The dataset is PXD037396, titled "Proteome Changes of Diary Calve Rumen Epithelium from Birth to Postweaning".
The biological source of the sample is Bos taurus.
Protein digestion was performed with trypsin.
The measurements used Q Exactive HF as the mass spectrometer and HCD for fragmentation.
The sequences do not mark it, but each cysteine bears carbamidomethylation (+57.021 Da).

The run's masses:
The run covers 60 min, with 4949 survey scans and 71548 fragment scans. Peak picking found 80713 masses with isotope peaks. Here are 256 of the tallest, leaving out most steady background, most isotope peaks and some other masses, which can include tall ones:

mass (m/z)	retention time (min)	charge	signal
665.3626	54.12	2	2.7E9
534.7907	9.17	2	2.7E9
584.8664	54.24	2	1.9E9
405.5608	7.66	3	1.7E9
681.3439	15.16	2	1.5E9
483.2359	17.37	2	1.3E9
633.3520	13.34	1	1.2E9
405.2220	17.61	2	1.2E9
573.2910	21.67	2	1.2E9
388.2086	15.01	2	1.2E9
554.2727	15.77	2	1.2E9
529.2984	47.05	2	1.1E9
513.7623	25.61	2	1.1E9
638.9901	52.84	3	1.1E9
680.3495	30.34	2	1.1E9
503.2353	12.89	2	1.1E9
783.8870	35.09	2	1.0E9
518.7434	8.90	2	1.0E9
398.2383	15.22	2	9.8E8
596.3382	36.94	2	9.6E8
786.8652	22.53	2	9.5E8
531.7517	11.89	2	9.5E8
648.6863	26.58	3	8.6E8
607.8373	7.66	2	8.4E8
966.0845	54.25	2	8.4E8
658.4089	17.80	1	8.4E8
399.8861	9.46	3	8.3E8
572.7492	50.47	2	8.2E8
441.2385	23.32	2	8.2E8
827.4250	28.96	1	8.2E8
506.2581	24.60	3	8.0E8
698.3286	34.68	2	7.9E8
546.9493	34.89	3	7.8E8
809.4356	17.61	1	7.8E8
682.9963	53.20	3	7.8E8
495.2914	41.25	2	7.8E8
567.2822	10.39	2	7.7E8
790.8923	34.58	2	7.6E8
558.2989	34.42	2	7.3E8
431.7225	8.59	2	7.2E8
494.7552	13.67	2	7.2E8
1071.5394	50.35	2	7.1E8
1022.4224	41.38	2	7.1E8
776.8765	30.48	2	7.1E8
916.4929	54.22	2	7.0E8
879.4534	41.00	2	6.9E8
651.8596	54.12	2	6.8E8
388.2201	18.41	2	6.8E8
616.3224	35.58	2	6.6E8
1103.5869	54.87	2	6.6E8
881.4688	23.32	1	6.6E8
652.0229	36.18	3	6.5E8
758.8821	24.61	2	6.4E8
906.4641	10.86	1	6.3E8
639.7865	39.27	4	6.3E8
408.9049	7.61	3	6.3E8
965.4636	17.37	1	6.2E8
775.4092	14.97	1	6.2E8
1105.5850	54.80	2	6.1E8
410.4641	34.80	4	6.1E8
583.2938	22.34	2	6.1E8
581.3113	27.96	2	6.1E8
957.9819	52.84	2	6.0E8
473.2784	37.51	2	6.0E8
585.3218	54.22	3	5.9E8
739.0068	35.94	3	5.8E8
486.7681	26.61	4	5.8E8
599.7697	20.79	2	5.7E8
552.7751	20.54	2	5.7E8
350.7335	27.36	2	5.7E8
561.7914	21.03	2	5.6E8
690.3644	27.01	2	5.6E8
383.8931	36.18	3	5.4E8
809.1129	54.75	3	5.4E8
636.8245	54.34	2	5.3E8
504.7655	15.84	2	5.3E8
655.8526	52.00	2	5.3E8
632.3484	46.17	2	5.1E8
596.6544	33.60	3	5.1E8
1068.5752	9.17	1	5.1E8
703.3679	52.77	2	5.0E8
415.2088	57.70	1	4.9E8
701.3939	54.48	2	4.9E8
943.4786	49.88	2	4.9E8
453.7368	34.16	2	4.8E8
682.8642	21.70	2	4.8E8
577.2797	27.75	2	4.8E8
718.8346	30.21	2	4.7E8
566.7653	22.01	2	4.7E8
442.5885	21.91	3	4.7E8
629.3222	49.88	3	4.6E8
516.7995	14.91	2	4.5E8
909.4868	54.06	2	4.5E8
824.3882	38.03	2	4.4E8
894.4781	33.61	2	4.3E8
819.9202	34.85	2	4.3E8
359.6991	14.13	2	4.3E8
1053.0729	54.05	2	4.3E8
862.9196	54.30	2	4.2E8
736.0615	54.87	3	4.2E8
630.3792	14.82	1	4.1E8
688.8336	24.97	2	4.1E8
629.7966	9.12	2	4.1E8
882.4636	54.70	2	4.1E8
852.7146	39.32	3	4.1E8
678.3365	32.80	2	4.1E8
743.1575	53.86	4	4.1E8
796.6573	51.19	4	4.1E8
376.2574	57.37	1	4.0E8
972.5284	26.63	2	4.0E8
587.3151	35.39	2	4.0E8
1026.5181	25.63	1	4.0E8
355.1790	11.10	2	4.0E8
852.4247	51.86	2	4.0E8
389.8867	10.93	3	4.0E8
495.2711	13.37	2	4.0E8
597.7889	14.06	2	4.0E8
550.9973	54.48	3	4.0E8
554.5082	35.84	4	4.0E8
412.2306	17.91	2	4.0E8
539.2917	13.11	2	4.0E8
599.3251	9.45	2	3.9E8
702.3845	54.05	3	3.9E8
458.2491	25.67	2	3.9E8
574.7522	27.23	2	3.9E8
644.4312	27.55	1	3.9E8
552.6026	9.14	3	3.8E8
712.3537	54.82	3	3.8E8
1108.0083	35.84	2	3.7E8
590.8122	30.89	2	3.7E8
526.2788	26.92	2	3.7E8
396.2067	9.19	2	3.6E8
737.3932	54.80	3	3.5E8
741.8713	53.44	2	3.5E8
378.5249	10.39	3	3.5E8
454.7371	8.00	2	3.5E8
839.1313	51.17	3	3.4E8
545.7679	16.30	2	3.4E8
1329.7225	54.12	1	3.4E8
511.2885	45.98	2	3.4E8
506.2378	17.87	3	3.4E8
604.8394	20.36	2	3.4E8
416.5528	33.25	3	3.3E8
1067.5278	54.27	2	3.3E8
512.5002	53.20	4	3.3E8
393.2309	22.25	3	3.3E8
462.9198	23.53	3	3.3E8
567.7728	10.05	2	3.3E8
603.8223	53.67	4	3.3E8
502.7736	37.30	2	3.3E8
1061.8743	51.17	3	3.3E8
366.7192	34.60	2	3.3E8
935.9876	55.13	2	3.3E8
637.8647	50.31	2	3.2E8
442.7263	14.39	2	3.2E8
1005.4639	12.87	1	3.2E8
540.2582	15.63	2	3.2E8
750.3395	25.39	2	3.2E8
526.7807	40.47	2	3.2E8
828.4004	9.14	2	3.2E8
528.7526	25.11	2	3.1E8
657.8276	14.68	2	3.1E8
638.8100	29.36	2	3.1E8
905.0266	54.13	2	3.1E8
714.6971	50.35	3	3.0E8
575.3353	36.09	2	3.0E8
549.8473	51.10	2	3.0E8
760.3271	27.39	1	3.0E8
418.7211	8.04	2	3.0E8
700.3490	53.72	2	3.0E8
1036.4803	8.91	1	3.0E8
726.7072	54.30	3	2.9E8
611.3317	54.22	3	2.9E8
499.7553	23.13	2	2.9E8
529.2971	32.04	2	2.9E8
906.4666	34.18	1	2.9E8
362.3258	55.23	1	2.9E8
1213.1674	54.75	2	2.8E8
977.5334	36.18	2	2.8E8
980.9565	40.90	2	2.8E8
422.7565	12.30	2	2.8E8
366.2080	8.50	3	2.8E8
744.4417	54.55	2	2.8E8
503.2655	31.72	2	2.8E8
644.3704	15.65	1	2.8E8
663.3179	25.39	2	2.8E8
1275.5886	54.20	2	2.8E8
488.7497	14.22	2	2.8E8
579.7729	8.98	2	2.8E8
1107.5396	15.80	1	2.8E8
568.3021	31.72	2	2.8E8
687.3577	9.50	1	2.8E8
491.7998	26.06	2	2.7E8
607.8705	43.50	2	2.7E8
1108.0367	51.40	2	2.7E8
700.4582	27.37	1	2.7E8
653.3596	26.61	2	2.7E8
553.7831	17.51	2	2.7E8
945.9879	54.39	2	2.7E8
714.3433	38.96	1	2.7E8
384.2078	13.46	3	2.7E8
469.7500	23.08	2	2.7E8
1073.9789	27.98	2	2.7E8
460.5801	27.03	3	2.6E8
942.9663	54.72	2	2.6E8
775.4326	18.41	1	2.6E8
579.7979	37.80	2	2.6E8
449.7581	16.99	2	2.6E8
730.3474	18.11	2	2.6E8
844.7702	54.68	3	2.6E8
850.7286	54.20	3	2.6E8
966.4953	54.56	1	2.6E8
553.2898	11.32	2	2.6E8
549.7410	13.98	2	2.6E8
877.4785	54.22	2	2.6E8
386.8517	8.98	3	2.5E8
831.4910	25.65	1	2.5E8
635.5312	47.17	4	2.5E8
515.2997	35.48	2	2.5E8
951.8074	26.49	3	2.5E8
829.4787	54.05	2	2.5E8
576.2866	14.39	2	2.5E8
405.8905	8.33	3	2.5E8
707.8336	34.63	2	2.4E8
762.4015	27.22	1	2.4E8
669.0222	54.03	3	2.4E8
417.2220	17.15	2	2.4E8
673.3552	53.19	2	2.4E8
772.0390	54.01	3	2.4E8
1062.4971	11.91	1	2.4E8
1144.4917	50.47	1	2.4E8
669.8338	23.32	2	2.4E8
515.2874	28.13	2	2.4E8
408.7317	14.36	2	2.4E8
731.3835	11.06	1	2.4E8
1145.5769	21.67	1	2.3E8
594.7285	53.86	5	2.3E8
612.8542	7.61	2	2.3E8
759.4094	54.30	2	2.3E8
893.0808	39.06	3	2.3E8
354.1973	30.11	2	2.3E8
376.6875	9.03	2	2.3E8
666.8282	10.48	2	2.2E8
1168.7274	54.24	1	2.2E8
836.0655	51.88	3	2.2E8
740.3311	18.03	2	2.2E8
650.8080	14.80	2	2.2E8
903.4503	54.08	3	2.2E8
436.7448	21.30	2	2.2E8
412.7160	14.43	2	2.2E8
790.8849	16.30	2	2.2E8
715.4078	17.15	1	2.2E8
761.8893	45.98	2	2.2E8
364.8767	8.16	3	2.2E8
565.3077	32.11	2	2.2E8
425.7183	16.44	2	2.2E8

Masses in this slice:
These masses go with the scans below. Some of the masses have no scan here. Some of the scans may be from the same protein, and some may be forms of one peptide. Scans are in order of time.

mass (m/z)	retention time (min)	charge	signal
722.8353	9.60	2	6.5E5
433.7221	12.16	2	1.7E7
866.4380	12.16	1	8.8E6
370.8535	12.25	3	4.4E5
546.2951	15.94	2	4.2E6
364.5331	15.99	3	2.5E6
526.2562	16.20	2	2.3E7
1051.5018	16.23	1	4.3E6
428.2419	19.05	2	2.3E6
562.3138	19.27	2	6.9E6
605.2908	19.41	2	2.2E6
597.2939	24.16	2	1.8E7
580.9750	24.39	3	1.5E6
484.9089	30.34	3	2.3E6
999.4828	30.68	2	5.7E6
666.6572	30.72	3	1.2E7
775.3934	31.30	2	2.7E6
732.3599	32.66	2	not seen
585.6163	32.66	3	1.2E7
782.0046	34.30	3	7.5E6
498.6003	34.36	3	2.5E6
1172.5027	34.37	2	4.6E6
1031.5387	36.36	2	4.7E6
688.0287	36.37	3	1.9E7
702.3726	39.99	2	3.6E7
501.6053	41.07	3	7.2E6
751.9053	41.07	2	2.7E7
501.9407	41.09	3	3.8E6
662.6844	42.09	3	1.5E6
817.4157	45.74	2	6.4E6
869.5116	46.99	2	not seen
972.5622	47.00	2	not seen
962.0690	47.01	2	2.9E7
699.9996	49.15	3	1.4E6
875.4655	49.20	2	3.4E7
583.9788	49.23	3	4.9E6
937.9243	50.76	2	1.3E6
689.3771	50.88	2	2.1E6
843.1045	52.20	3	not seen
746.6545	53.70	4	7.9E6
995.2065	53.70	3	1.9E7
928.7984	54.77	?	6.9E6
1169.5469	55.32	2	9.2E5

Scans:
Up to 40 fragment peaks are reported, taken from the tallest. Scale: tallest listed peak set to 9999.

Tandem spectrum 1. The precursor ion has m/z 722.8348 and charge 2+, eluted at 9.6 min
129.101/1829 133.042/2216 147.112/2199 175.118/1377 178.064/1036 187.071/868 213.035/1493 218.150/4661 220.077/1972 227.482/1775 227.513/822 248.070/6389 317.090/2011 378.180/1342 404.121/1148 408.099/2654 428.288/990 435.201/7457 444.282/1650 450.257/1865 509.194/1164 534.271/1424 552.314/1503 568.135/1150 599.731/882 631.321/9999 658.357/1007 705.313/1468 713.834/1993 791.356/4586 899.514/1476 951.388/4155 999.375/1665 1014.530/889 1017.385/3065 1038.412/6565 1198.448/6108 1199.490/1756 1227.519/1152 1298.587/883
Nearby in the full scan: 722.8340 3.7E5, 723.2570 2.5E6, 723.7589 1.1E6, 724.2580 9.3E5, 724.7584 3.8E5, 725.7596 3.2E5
Explained peaks: y1+ (147.11), y2+ (218.15), y4+ (428.29), y8+ (899.51), y8++ (450.26), y9+ (1014.53), b2+ (187.07), b9+ (1017.39), b9++ (509.19), b11+ (1227.52), b12+ (1298.59), y1-H2O+ (129.10), b9-H2O+ (999.38), precursor-H2O++ (713.83)
Suggested sequence: EGEDN(deam)SNRNPIAK (0.98)

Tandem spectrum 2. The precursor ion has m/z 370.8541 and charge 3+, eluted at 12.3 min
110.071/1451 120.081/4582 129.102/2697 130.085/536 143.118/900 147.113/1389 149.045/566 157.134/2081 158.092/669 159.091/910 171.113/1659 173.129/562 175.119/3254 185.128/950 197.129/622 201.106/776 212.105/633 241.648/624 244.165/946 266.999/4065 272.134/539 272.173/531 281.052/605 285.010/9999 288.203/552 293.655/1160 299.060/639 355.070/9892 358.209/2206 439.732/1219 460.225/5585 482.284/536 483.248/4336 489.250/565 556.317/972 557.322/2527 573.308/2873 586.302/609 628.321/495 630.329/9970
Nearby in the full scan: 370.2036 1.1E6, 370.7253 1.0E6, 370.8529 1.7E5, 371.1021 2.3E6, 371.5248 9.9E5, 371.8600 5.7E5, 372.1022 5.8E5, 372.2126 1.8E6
Explained peaks: none
Suggested sequence: not identified

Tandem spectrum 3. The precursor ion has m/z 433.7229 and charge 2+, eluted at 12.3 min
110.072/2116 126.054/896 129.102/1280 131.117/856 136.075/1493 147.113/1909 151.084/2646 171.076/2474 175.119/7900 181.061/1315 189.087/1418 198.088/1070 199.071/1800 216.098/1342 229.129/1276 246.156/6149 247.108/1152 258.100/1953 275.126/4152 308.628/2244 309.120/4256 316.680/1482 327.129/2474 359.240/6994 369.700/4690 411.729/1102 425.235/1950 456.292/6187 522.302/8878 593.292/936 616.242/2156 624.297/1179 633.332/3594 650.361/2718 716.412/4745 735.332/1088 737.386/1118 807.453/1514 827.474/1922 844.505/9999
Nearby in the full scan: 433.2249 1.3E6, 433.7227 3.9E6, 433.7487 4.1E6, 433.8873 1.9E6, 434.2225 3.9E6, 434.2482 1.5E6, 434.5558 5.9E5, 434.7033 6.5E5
Explained peaks: y1+ (175.12), y2+ (246.16), y3+ (359.24), y4+ (522.30), y5+ (650.36), y6+ (737.39), y2-NH3+ (229.13), y5-NH3+ (633.33), b2-H2O+ (199.07), b3-H2O+ (327.13), a2+ (189.09), int. SQ-H2O (198.09), int. SQ (216.10), immonium Y (136.08)
Suggested sequence: ESQYLAR (0.99)

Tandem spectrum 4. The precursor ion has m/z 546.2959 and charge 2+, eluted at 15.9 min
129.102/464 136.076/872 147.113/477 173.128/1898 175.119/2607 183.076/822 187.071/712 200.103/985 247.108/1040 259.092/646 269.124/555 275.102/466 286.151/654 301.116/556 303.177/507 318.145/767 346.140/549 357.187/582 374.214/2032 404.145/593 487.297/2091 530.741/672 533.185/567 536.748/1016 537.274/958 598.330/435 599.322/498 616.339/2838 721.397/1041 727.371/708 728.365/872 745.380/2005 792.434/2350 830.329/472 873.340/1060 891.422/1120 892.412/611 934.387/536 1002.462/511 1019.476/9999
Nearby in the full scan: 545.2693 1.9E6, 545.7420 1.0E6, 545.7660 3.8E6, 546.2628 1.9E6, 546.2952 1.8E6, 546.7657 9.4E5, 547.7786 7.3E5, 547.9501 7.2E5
Explained peaks: y1+ (147.11), y6+ (721.40), y7+ (792.43), b2+ (187.07), y1-H2O+ (129.10)
Suggested sequence: EGIAFRPSSK (0.90); alternatively AQYELIAQR (0.05)

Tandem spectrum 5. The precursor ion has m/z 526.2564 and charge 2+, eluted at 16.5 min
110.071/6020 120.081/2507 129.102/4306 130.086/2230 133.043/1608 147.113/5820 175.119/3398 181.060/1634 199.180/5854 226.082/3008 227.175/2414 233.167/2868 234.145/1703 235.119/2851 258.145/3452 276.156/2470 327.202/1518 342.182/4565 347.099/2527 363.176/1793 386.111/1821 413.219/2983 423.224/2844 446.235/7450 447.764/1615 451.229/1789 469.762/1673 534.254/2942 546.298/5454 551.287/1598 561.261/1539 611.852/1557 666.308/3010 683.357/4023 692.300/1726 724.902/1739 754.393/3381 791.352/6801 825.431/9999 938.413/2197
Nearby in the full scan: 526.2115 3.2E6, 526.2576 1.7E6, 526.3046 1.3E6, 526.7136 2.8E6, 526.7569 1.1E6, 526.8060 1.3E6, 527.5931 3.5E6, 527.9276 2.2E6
Explained peaks: y1+ (175.12), y4+ (446.24), y5+ (561.26), y7+ (791.35), y8+ (938.41), a2+ (233.17), immonium F (120.08)
Suggested sequence: IFTEDPSSR (0.99)

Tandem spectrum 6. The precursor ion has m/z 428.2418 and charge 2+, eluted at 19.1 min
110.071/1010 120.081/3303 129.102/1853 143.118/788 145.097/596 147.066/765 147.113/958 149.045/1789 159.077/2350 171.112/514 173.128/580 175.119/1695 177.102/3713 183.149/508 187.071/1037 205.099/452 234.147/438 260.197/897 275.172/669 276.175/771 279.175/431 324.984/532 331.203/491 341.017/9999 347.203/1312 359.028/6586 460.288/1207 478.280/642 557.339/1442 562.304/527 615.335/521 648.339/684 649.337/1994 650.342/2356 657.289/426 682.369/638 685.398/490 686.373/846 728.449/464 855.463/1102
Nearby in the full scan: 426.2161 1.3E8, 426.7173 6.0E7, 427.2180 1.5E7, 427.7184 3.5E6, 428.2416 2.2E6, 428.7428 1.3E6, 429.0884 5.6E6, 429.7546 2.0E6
Explained peaks: y1+ (175.12), y3+ (347.20), y4+ (460.29), y5+ (557.34), y5++ (279.18), precursor+ (855.46)
Suggested sequence: PNSPLTAR (0.70)

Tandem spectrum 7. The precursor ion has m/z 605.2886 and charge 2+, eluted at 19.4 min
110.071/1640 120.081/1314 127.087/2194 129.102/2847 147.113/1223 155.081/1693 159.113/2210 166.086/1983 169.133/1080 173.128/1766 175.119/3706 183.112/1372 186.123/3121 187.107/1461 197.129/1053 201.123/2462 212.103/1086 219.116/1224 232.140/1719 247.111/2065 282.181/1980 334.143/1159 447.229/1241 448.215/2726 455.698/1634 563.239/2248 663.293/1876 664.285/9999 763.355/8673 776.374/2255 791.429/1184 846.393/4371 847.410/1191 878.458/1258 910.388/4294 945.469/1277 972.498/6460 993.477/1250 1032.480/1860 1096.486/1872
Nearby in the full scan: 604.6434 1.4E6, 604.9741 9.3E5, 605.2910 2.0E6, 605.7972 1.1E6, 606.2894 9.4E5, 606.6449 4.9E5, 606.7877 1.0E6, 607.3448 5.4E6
Explained peaks: y1+ (175.12), y2+ (232.14), y4+ (448.22), y5+ (563.24), y6+ (664.29), y7+ (763.36), y8+ (910.39), y8++ (455.70), y10+ (1096.49), b2+ (201.12), b4+ (447.23), y8-CH4SO+ (846.39), b2-H2O+ (183.11), b3-H2O+ (282.18), a2+ (173.13), int. SV-CO (159.11), int. SV (187.11), int. VM(ox)-CO (219.12), int. VM(ox) (247.11), int. SVM(ox) (334.14)
Suggested sequence: ISVM(ox)VTDSEGR (0.99)
Likely co-fragmented peptide: GPGSAVGEGKPVLTEEER, 3+, precursor 604.64. Ions: b2+ (155.08), b3+ (212.10), y5+ (663.29), y6+ (776.37), y8+ (972.50)

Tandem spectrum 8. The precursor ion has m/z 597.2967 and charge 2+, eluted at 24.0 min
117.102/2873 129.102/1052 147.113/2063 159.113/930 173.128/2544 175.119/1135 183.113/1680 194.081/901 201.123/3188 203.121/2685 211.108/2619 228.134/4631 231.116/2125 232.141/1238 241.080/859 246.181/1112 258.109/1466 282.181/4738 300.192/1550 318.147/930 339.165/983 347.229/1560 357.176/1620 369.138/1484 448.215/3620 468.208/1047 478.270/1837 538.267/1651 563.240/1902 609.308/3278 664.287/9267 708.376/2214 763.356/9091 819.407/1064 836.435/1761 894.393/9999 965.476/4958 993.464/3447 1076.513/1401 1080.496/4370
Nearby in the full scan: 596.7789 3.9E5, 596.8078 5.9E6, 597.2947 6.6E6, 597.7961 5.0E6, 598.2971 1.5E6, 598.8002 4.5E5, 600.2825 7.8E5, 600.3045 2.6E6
Relative to scan 7, this peptide measures about 15.98 Da lighter. The peaks in common include that scan's b2+, y1+, y2+, y4+, y5+, y6+ and y7+. Shifted by that mass: scan 7's y8+ to 894.39, y10+ to 1080.50.
Explained peaks: y1+ (175.12), y2+ (232.14), y4+ (448.22), y5+ (563.24), y6+ (664.29), y7+ (763.36), y8+ (894.39), y9+ (993.46), y10+ (1080.50), b2+ (201.12), b3+ (300.19), b2-H2O+ (183.11), b3-H2O+ (282.18), a2+ (173.13), int. VM-CO (203.12), int. VM (231.12), int. SVM (318.15)
Suggested sequence: ISVMVTDSEGR (0.99)
Likely co-fragmented peptide: VQEQVMMTVK, 2+, precursor 596.81. Ions: y1+ (147.11), b2+ (228.13), y2+ (246.18), y3+ (347.23), b3+ (357.18), y4+ (478.27), y5+ (609.31), y6+ (708.38), y7+ (836.44), y8+ (965.48)

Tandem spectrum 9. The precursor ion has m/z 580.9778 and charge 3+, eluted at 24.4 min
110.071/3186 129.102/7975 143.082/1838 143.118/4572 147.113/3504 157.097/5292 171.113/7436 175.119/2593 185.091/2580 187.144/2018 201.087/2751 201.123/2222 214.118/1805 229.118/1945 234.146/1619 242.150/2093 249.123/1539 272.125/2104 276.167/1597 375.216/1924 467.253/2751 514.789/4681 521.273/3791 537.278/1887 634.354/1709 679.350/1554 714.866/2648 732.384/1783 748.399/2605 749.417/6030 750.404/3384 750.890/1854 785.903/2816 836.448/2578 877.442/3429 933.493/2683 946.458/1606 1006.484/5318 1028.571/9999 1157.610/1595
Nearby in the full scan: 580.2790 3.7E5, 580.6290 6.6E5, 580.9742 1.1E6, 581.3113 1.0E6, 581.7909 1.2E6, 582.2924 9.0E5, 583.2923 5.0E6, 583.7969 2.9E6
Explained peaks: y1+ (175.12), y6+ (732.38), y9+ (1028.57), y9++ (514.79), y10+ (1157.61), y12++ (679.35), y13++ (714.87), y15++ (785.90), b2+ (171.11), b3+ (242.15), a2+ (143.12), int. AAA (214.12), int. AAE (272.13)
Suggested sequence: VAAAAEAEPAKEDLLSR (0.99)

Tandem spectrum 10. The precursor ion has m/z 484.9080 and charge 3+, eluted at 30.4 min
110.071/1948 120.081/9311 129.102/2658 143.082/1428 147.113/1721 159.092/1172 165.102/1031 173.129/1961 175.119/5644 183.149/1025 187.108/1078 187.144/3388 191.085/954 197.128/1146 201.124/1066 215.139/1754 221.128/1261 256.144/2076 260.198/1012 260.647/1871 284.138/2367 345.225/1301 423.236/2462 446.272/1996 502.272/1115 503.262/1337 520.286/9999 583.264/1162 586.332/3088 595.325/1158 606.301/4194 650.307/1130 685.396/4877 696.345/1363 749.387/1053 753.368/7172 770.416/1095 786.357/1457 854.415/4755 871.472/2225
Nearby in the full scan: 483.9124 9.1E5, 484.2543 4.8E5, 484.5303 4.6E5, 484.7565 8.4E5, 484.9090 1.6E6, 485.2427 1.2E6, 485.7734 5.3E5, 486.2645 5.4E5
Explained peaks: y1+ (175.12), y3+ (423.24), y4+ (520.29), y4++ (260.65), b7+ (786.36), y4-H2O+ (502.27), y4-NH3+ (503.26), immonium F (120.08)
Suggested sequence: VKDVN(deam)DNFPTFR (0.45); alternatively VKDVNDN(deam)FPTFR (0.30)

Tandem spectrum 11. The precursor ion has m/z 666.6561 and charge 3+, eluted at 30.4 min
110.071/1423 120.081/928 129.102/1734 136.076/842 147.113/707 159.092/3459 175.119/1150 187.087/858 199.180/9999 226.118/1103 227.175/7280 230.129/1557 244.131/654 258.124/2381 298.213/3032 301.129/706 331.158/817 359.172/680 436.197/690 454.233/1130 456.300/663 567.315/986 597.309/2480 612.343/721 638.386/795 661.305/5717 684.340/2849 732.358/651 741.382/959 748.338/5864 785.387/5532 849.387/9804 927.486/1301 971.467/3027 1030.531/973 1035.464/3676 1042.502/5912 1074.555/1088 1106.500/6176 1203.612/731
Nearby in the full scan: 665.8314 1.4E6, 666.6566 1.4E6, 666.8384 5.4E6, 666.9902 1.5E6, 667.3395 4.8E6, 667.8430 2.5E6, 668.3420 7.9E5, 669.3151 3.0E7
Explained peaks: y1+ (147.11), y5+ (612.34), y6+ (741.38), y8+ (927.49), y9+ (1074.56), y10+ (1203.61), y12++ (732.36), b2+ (244.13), y1-H2O+ (129.10), b2-H2O+ (226.12), immonium H (110.07), immonium F (120.08), immonium Y (136.08)
Suggested sequence: DKYAGPYEFSVEHQSLK (0.90)
Likely co-fragmented peptide: LIAWTSPQNM(ox)R, 2+, precursor 666.84. Ions: y1+ (175.12), b2+ (227.18), b3+ (298.21), y3+ (436.20), y5+ (661.31), y6+ (748.34), y7+ (849.39), y8+ (1035.46), y9+ (1106.50)

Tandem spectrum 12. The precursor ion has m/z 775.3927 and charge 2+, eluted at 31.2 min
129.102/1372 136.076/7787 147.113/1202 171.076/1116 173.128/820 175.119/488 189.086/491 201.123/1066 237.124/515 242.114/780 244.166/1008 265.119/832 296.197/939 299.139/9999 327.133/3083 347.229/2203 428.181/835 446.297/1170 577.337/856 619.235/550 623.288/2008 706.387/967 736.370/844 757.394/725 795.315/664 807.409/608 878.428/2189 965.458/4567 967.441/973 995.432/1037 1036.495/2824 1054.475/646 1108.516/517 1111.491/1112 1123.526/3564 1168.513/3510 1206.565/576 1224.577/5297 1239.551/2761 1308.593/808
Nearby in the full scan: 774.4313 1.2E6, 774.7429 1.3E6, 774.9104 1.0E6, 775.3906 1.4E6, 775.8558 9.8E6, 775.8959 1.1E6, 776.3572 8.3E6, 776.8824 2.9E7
Explained peaks: none
Suggested sequence: unassigned
Some peaks fit a peptide that may have been co-isolated: YYTSASGDEMVSLK, 2+, precursor 775.86. Ions: y1+ (147.11), b2+ (327.13), y3+ (347.23), b3+ (428.18), y4+ (446.30), y5+ (577.34), y8+ (878.43), y9+ (965.46), y10+ (1036.50), y11+ (1123.53), y12+ (1224.58)

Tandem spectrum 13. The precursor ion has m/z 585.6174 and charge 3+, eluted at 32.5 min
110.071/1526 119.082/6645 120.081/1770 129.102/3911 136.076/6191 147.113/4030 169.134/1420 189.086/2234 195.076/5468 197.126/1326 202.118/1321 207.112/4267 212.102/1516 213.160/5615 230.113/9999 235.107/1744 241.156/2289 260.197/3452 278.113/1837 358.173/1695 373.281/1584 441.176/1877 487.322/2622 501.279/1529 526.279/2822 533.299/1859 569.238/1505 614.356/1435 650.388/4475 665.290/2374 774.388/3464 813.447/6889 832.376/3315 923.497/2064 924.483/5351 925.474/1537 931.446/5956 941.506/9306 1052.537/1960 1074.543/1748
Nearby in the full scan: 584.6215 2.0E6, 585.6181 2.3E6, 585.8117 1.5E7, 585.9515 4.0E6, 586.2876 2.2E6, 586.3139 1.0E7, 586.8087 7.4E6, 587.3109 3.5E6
Explained peaks: y1+ (147.11), y2+ (260.20), y9+ (1074.54), b2+ (235.11), y1-H2O+ (129.10), a2+ (207.11), immonium H (110.07), immonium F (120.08), immonium Y (136.08)
Suggested sequence: YAGPYEFSVEHQSLK (0.90)
Likely co-fragmented peptide: TQQYYNILK, 2+, precursor 585.81. Ions: b2+ (230.11), b3+ (358.17), y3+ (373.28), y4+ (487.32), y5+ (650.39), y6+ (813.45), y7+ (941.51)

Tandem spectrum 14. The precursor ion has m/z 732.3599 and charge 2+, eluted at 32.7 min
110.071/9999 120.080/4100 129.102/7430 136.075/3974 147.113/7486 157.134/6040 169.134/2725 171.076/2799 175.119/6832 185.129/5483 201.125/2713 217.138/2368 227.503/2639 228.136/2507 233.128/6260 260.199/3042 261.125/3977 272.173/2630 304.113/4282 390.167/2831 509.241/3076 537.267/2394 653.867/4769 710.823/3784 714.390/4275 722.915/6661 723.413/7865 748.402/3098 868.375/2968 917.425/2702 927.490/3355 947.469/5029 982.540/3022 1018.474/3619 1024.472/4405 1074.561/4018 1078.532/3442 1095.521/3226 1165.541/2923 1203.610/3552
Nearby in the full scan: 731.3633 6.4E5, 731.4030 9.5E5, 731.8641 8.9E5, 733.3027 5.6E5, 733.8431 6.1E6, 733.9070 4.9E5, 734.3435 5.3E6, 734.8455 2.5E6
Against scan 13, this peptide measures about 291.13 Da lighter. Shared peaks include scan 13's y1+, y2+ and y9+.
Explained peaks: y1+ (147.11), y2+ (260.20), y8+ (927.49), y9+ (1074.56), y10+ (1203.61), b2+ (261.13), b3+ (390.17), y1-H2O+ (129.10), a2+ (233.13), immonium H (110.07), immonium F (120.08), immonium Y (136.08)
Suggested sequence: PYEFSVEHQSLK (0.80)

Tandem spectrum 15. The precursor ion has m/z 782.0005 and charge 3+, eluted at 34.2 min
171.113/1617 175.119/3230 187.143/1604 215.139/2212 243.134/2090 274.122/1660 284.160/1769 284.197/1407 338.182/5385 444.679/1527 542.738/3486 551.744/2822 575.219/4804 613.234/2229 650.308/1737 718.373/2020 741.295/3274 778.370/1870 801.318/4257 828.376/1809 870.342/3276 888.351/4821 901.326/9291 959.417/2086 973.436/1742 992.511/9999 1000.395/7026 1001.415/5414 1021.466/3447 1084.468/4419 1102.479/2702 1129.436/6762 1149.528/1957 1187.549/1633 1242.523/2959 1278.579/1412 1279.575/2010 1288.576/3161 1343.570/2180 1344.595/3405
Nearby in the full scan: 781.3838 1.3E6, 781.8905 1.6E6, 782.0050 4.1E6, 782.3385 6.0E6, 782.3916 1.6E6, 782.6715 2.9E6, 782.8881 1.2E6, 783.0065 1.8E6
Explained peaks: y1+ (175.12), y2+ (338.18), y4+ (613.23), y5+ (741.30), y6+ (901.33), y7+ (1000.40), y8+ (1129.44), y9+ (1242.52), y10+ (1343.57), b4+ (575.22), b6+ (801.32), b7+ (888.35), b7++ (444.68), b9+ (1102.48), b9++ (551.74), b11+ (1344.60), b7-H2O+ (870.34), b9-H2O+ (1084.47), b9-H2O++ (542.74), int. LT-CO (187.14), int. LT (215.14), int. LE (243.13)
Suggested sequence: RCEEPESLTLEVCQCDYR (0.99)

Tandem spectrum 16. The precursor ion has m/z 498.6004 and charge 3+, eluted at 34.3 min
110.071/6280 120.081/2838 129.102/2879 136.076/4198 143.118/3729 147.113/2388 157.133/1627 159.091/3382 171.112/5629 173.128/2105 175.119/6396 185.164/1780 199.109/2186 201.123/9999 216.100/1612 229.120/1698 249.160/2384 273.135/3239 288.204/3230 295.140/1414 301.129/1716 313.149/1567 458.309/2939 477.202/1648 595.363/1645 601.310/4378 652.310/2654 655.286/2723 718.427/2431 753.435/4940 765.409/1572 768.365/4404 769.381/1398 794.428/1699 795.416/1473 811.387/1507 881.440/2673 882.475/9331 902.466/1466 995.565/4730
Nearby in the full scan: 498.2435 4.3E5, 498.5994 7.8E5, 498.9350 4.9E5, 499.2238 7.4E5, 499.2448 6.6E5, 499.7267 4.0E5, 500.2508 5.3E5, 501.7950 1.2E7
Explained peaks: y1+ (175.12), y2+ (288.20), y4+ (458.31), y5+ (595.36), y7+ (753.44), y8+ (882.48), y9+ (995.57), b2+ (199.11), b3+ (313.15), b3-H2O+ (295.14), a2+ (171.11), int. NW-CO (273.14), int. NW (301.13), immonium H (110.07), immonium W (159.09)
Suggested sequence: PTNWIEGTHAVLR (0.99)

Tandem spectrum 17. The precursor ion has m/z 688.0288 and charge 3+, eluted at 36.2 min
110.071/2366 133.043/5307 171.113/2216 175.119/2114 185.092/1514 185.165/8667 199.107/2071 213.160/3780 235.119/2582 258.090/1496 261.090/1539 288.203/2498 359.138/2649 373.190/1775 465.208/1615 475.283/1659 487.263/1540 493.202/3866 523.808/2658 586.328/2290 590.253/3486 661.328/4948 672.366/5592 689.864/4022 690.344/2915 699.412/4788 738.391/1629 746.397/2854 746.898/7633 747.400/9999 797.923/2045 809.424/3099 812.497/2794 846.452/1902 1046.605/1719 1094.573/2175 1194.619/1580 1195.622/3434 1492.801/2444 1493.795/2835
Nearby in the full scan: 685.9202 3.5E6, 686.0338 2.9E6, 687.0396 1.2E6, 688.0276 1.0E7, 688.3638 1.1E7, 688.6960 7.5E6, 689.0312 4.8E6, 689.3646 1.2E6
Explained peaks: y1+ (175.12), y2+ (288.20), y6+ (672.37), y7+ (809.42), y11+ (1194.62), y14++ (746.40), b2+ (213.16), b3+ (373.19), a2+ (185.17), int. CPT (359.14), immonium H (110.07), immonium C(cam) (133.04)
Suggested sequence: VICPTPSITGNLHGPTELR (0.90)

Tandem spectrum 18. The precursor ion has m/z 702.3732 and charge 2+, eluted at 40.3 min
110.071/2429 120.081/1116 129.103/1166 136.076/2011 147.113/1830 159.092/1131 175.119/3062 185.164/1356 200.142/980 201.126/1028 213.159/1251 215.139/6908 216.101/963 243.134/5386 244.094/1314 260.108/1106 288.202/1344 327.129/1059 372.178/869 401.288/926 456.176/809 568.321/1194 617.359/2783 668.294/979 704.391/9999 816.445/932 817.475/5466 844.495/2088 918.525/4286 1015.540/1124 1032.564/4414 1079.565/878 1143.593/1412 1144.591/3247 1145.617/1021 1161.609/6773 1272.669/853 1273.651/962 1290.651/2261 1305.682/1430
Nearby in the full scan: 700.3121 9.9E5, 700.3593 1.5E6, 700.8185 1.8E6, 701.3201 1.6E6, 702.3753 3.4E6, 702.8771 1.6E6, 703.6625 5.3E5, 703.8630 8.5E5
Explained peaks: y1+ (175.12), y2+ (288.20), y3+ (401.29), y5+ (617.36), y6+ (704.39), y7+ (817.48), y8+ (918.53), y9+ (1032.56), y10+ (1161.61), y11+ (1290.65), b2+ (243.13), b3+ (372.18), y9-NH3+ (1015.54), y10-H2O+ (1143.59), y10-NH3+ (1144.59), a2+ (215.14), int. EN (244.09)
Suggested sequence: IEENTLSSELLR (0.99)

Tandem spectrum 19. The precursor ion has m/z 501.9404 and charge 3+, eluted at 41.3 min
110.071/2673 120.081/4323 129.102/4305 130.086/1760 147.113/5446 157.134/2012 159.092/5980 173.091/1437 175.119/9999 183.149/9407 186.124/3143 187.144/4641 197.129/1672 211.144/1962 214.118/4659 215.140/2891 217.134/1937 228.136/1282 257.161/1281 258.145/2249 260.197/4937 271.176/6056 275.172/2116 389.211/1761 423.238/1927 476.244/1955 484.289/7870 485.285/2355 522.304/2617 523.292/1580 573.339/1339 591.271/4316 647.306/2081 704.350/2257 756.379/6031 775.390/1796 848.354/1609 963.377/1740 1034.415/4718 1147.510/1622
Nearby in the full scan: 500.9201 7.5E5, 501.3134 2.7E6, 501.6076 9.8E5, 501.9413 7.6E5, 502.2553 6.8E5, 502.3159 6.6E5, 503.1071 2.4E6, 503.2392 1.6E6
Explained peaks: y1+ (147.11), y5+ (476.24), y6+ (591.27), y7+ (704.35), y8+ (775.39), b2+ (215.14), y1-H2O+ (129.10), y1-NH3+ (130.09), y2-H2O+ (186.12), b2-H2O+ (197.13), a2+ (187.14)
Suggested sequence: TITAEVLAIDGNTGK with an M+1 precursor (0.90)

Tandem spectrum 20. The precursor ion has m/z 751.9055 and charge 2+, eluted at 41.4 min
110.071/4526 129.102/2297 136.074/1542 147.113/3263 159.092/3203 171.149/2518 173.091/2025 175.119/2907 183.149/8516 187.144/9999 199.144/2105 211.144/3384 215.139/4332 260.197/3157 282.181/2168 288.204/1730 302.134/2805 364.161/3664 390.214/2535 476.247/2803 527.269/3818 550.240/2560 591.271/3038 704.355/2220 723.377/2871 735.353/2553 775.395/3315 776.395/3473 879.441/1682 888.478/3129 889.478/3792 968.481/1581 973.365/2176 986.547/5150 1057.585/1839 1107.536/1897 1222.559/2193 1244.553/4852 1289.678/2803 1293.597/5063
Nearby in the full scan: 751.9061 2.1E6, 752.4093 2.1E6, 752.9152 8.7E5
Explained peaks: y1+ (147.11), y5+ (476.25), y6+ (591.27), y7+ (704.36), y8+ (775.40), y9+ (888.48), b2+ (215.14), y1-H2O+ (129.10), a2+ (187.14), int. TAE (302.13)
Suggested sequence: TITAEVLAIDGNTGK (0.99)

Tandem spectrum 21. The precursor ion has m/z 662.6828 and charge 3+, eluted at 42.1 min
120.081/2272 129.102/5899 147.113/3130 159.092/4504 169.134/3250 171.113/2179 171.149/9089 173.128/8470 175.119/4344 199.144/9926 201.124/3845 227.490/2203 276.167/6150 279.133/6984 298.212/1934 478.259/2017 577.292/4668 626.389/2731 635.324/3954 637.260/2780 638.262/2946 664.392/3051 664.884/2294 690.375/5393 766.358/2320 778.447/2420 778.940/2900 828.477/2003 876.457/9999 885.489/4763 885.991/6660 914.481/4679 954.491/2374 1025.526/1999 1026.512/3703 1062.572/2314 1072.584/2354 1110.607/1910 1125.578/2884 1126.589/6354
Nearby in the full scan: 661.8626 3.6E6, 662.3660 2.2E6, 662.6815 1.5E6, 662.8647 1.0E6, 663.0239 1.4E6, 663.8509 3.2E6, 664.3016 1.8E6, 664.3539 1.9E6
Explained peaks: y1+ (175.12), y2+ (276.17), y5+ (577.29), y6+ (690.38), y7+ (876.46), y9+ (1072.58), b6+ (626.39), b8+ (914.48), b10+ (1110.61), immonium W (159.09)
Suggested sequence: KIVEGVCQPVWLVSDTR (0.90)

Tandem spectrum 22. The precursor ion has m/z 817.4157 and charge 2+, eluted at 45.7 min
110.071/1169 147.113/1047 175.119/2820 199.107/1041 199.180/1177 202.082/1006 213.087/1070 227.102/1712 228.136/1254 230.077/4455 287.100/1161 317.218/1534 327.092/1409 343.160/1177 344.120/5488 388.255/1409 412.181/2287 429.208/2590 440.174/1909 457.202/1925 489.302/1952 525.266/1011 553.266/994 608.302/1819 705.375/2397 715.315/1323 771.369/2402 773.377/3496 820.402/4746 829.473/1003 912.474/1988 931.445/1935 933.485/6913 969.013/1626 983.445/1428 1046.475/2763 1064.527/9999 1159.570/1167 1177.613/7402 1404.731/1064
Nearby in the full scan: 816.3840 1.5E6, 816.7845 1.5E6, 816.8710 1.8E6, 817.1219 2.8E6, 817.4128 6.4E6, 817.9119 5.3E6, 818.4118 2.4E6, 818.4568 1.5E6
Explained peaks: y1+ (147.11), y3+ (317.22), y4+ (388.26), y5+ (489.30), y7+ (705.38), y8+ (820.40), y9+ (933.49), y10+ (1064.53), y11+ (1177.61), y14+ (1404.73), b2+ (230.08), b3+ (287.10), b4+ (344.12), b5+ (457.20), b4-NH3+ (327.09), b5-NH3+ (440.17), b6-NH3+ (553.27), a2+ (202.08), a5+ (429.21), int. DGGL (343.16)
Suggested sequence: NDGGLLMIDSETAGIK (0.90)

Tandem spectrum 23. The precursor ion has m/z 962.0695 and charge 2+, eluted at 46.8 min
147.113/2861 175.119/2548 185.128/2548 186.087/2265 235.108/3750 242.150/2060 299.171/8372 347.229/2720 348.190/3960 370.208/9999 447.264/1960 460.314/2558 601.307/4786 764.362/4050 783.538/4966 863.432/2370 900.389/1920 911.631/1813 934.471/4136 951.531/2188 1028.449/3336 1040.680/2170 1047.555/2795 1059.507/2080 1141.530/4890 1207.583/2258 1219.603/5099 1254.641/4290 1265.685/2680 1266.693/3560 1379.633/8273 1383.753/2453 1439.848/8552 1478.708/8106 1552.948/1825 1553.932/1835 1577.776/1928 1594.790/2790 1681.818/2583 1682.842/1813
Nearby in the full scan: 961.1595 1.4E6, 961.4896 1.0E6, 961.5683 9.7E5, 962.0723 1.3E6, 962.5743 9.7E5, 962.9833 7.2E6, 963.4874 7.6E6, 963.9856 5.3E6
Explained peaks: y1+ (147.11), y3+ (347.23), y4+ (460.31), y7+ (783.54), y8+ (911.63), y9+ (1040.68), y13+ (1439.85), y14+ (1552.95), b2+ (185.13), b3+ (299.17), b4+ (370.21), int. ALG (242.15)
Suggested sequence: ALNALGQDVEKPLILTVK with an M+1 precursor (0.99)

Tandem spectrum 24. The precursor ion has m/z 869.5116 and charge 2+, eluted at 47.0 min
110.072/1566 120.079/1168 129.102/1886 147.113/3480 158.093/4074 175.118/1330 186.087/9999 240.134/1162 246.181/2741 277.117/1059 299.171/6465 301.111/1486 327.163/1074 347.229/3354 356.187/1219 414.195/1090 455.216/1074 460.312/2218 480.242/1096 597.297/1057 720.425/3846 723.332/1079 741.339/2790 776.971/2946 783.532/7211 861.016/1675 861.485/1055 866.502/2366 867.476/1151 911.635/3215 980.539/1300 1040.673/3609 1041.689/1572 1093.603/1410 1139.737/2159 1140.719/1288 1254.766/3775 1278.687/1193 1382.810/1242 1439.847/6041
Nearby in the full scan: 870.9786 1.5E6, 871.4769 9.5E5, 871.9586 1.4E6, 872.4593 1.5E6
Explained peaks: y1+ (147.11), y2+ (246.18), y3+ (347.23), y4+ (460.31), y7+ (783.53), y8+ (911.64), y9+ (1040.67), y10+ (1139.74), y11+ (1254.77), y12+ (1382.81), y13+ (1439.85), y13++ (720.43), y14++ (776.97), b2+ (186.09), b3+ (299.17), y1-H2O+ (129.10), a2+ (158.09), int. GQD (301.11), int. LGQD (414.20)
Suggested sequence: NALGQDVEKPLILTVK (0.99)

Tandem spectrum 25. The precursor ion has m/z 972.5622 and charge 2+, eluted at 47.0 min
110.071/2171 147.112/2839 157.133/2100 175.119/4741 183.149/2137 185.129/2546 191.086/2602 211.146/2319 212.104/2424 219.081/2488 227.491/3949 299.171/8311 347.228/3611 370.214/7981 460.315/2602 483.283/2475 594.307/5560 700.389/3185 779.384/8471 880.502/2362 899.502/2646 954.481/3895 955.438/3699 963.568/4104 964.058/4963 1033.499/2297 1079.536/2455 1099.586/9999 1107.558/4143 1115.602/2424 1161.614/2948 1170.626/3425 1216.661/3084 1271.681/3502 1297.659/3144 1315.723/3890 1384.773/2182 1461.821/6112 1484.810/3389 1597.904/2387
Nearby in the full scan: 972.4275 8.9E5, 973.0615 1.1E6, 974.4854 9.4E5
Explained peaks: y1+ (147.11), y3+ (347.23), y4+ (460.32), y13+ (1461.82), y16++ (880.50), b2+ (185.13), b3+ (299.17), b4+ (370.21), b5+ (483.28), b10+ (1033.50), b14+ (1484.81), b15+ (1597.90), b17++ (899.50), a2+ (157.13), precursor-H2O++ (963.57), precursor-NH3++ (964.06), int. PL-CO (183.15), int. PL (211.15)
Suggested sequence: ALNALGQDVEKPLILTVK with a sodium ion in place of a proton (+21.982 Da) (unlocalised) (0.40)

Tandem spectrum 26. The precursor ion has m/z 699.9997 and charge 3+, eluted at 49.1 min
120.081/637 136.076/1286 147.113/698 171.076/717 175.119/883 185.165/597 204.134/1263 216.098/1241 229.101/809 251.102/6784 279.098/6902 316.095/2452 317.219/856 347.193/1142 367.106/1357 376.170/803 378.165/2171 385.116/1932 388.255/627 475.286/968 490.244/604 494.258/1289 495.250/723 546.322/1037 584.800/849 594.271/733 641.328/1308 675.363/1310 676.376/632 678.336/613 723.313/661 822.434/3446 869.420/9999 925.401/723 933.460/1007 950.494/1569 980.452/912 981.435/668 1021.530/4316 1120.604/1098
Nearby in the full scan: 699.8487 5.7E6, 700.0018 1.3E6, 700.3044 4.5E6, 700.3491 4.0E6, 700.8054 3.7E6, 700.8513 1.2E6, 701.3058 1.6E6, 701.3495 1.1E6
Explained peaks: y1+ (147.11), y10+ (933.46), precursor-CH4SO+++ (678.34)
Suggested sequence: KM(ox)AETGGATDVSGKGQ(deam)DGVGSK with an M+1 precursor (0.25); alternatively KM(ox)AETGGATDVSGKGQDGVGSK with an M+2 precursor (0.05)

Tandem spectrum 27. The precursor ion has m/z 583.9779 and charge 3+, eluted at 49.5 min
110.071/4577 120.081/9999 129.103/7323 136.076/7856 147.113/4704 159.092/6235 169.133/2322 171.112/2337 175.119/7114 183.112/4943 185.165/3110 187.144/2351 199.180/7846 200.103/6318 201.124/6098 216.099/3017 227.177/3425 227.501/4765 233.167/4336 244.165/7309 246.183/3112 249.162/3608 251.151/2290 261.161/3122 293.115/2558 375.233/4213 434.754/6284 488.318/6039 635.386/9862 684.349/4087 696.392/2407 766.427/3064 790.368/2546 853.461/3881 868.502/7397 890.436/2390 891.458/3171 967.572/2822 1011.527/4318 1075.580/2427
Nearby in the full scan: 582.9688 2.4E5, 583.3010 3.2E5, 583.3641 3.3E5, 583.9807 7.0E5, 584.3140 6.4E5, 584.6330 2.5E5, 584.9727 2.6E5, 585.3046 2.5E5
Explained peaks: y1+ (175.12), y3+ (375.23), y4+ (488.32), y5+ (635.39), y6+ (766.43), y7+ (853.46), y9+ (1011.53), b2+ (227.18), a2+ (199.18), immonium F (120.08)
Suggested sequence: IISQEPAGTSMFLLSR (0.99)

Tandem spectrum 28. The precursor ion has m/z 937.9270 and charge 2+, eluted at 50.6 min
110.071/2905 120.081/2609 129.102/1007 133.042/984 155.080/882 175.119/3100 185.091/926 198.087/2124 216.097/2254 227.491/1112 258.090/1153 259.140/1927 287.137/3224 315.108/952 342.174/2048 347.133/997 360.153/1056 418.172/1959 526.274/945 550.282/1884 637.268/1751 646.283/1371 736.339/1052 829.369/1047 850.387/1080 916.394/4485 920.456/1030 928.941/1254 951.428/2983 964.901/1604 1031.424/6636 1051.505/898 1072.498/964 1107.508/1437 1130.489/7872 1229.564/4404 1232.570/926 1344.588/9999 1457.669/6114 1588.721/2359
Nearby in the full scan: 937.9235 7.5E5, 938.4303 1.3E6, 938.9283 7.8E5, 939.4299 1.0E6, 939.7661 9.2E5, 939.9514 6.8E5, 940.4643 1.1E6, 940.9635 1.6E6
Explained peaks: y1+ (175.12), y6+ (829.37), y7+ (916.39), y8+ (1031.42), y9+ (1130.49), y10+ (1229.56), y11+ (1344.59), y12+ (1457.67), y13+ (1588.72), b3+ (216.10), b4+ (287.14), b5+ (418.17), b7+ (646.28), y15-NH3++ (850.39), b3-H2O+ (198.09), a4+ (259.14), immonium C(cam) (133.04)
Suggested sequence: ASGAMLDVVDSCSMLYR (0.99)

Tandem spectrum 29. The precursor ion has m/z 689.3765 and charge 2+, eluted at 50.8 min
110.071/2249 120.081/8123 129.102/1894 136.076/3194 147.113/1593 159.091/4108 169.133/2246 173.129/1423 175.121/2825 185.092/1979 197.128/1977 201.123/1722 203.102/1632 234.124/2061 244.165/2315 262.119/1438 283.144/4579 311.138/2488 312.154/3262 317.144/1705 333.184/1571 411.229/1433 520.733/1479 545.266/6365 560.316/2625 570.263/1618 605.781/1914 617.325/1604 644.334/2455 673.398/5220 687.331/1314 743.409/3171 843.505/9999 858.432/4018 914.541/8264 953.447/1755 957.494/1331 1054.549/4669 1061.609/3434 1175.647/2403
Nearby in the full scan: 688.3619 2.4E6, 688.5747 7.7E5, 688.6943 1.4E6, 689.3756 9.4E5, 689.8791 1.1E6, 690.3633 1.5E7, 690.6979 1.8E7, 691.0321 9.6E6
Explained peaks: y1+ (175.12), y5+ (560.32), y6+ (673.40), y8+ (843.51), y9+ (914.54), y10+ (1061.61), y11+ (1175.65), b2+ (203.10), b3+ (317.14), b2-H2O+ (185.09), int. LS-CO (173.13), int. LS (201.12), int. NF-CO (234.12), int. NF (262.12), immonium F (120.08)
Suggested sequence: TTNFAGILSQGLR (0.99)

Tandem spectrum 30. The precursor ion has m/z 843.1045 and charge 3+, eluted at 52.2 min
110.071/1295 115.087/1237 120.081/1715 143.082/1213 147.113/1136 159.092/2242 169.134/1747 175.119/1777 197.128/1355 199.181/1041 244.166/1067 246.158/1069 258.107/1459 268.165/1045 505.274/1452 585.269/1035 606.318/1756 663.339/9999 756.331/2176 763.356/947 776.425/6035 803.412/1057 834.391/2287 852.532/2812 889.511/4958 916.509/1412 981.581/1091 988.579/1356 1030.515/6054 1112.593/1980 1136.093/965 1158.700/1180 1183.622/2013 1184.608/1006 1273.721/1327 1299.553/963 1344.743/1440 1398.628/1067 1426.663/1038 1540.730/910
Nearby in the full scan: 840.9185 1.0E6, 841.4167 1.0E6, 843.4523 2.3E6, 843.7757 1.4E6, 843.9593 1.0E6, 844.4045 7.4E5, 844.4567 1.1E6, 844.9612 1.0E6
Explained peaks: y1+ (175.12), y5+ (505.27), y6+ (606.32), y7+ (663.34), y8+ (776.43), y9+ (889.51), y10+ (988.58), y12+ (1158.70), y13+ (1273.72), y14+ (1344.74), b2+ (143.08), b3+ (258.11), b15+ (1426.66), y24-NH3++ (1184.61), b6-H2O+ (585.27), a2+ (115.09), immonium H (110.07), immonium F (120.08)
Suggested sequence: AADPTFAMGHAIAN(deam)GLVLIGTGSSVR (0.98)

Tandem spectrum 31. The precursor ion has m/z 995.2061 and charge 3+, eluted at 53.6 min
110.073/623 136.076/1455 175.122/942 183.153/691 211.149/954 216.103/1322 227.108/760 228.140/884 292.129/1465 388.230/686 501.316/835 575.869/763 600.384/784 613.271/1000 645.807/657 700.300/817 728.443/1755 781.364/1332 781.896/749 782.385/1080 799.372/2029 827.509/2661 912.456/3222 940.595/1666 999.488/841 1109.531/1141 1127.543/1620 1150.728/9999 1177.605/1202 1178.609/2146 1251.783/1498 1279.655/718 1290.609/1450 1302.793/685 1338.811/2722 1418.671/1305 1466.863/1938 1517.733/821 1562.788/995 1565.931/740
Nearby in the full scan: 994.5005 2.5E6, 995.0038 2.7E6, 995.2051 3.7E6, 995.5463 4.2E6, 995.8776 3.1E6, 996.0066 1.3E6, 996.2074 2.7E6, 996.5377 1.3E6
Explained peaks: y1+ (175.12), y3+ (388.23), y4+ (501.32), y5+ (600.38), y6+ (728.44), y7+ (827.51), y8+ (940.60), y10+ (1150.73), y10++ (575.87), y11+ (1251.78), y12+ (1338.81), y13+ (1466.86), y14+ (1565.93), b5+ (613.27), b6+ (700.30), b7+ (799.37), b8+ (912.46), b9+ (999.49), b10+ (1127.54), b11+ (1290.61), b11++ (645.81), b12+ (1418.67), b13+ (1517.73), b7-H2O+ (781.36), b10-H2O+ (1109.53), int. QY (292.13), immonium H (110.07), immonium Y (136.08)
Suggested sequence: AEFHQSVISQYQVQSTPLIVQVINVR (0.99)

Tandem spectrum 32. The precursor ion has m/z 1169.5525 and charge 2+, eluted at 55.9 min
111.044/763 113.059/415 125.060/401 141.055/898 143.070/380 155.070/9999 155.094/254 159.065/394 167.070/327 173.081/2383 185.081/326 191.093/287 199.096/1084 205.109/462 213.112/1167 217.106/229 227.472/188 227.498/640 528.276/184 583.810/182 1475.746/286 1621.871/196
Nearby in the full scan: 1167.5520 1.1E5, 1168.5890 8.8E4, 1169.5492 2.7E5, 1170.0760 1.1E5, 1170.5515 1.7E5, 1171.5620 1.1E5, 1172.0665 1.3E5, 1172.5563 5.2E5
Explained peaks: none
Suggested sequence: no reliable match

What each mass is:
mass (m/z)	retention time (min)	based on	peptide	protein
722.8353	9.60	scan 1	EGEDN(deam)SNRNPIAK	DSG3
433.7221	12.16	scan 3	ESQYLAR	DSG3
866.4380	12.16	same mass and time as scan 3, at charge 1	ESQYLAR	DSG3
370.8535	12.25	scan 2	unknown	-
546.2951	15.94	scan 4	EGIAFRPSSK	DSG3
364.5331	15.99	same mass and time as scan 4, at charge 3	EGIAFRPSSK	DSG3
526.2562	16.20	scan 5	IFTEDPSSR	DSG3
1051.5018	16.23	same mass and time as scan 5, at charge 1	IFTEDPSSR	DSG3
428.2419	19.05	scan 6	PNSPLTAR (uncertain)	Tetratricopeptide repeat protein 38 (Q0V7L6), if the peptide is right
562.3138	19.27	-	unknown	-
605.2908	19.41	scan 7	ISVM(ox)VTDSEGR	DSG3
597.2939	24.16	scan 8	ISVMVTDSEGR	DSG3
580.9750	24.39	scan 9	VAAAAEAEPAKEDLLSR	EGLN1
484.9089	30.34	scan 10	VKDVN(deam)DNFPTFR (only a guess)	DSG3, if the peptide is right
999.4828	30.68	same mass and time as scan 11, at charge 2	DKYAGPYEFSVEHQSLK	DSG3
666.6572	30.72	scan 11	DKYAGPYEFSVEHQSLK	DSG3
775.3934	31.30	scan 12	unknown	-
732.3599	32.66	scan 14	PYEFSVEHQSLK (uncertain)	DSG3, if the peptide is right
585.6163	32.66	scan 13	YAGPYEFSVEHQSLK	DSG3
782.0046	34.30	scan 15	RCEEPESLTLEVCQCDYR	DSG3
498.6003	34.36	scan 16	PTNWIEGTHAVLR	NECTIN1
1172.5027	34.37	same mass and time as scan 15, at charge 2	RCEEPESLTLEVCQCDYR	DSG3
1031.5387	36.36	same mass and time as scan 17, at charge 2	VICPTPSITGNLHGPTELR	DSG3
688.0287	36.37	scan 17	VICPTPSITGNLHGPTELR	DSG3
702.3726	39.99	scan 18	IEENTLSSELLR	DSG3
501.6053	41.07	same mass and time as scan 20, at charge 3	TITAEVLAIDGNTGK	DSG3
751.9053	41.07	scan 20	TITAEVLAIDGNTGK	DSG3
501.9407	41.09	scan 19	TITAEVLAIDGNTGK with an M+1 precursor	DSG3
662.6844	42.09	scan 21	KIVEGVCQPVWLVSDTR	PMVK
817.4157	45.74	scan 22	NDGGLLMIDSETAGIK	DSG3
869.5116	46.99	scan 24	NALGQDVEKPLILTVK	DSG3
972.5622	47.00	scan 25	ALNALGQDVEKPLILTVK with a sodium ion in place of a proton (+21.982 Da) (unlocalised) (only a guess)	DSG3, if the peptide is right
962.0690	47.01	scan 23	ALNALGQDVEKPLILTVK with an M+1 precursor	DSG3
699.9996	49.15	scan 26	KM(ox)AETGGATDVSGKGQ(deam)DGVGSK with an M+1 precursor (only a guess)	a variant or close relative of PARP1, if the peptide is right
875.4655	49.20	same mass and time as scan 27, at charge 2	IISQEPAGTSMFLLSR	DSG3
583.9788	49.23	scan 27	IISQEPAGTSMFLLSR	DSG3
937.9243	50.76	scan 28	ASGAMLDVVDSCSMLYR	Tetratricopeptide repeat protein 38 (Q0V7L6)
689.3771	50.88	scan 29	TTNFAGILSQGLR	PARP1
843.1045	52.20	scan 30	AADPTFAMGHAIAN(deam)GLVLIGTGSSVR	Tetratricopeptide repeat protein 38 (Q0V7L6)
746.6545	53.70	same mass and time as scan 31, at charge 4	AEFHQSVISQYQVQSTPLIVQVINVR	DSG3
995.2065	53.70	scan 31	AEFHQSVISQYQVQSTPLIVQVINVR	DSG3
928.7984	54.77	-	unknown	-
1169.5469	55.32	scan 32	unknown	-

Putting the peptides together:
- Scans 1, 3, 4, 5, 7, 8, 11, 13, 15, 17, 18, 19, 20, 22, 23, 24, 27 and 31: 16 peptides of Desmoglein 3 (DSG3, E1BM91). These scans cover residues 59-71, 128-145, 197-212, 268-286, 352-387, 429-444, 460-474, 518-534, 564-592, 954-972 and 978-986 of its 988 residues. Scans 10, 14 and 25 may belong here too.
- Scans 28 and 30: 2 peptides of Tetratricopeptide repeat protein 38 (FLJ20699, Q0V7L6). These scans cover residues 59-84 and 285-301 of its 460 residues. Scan 6 may belong here too.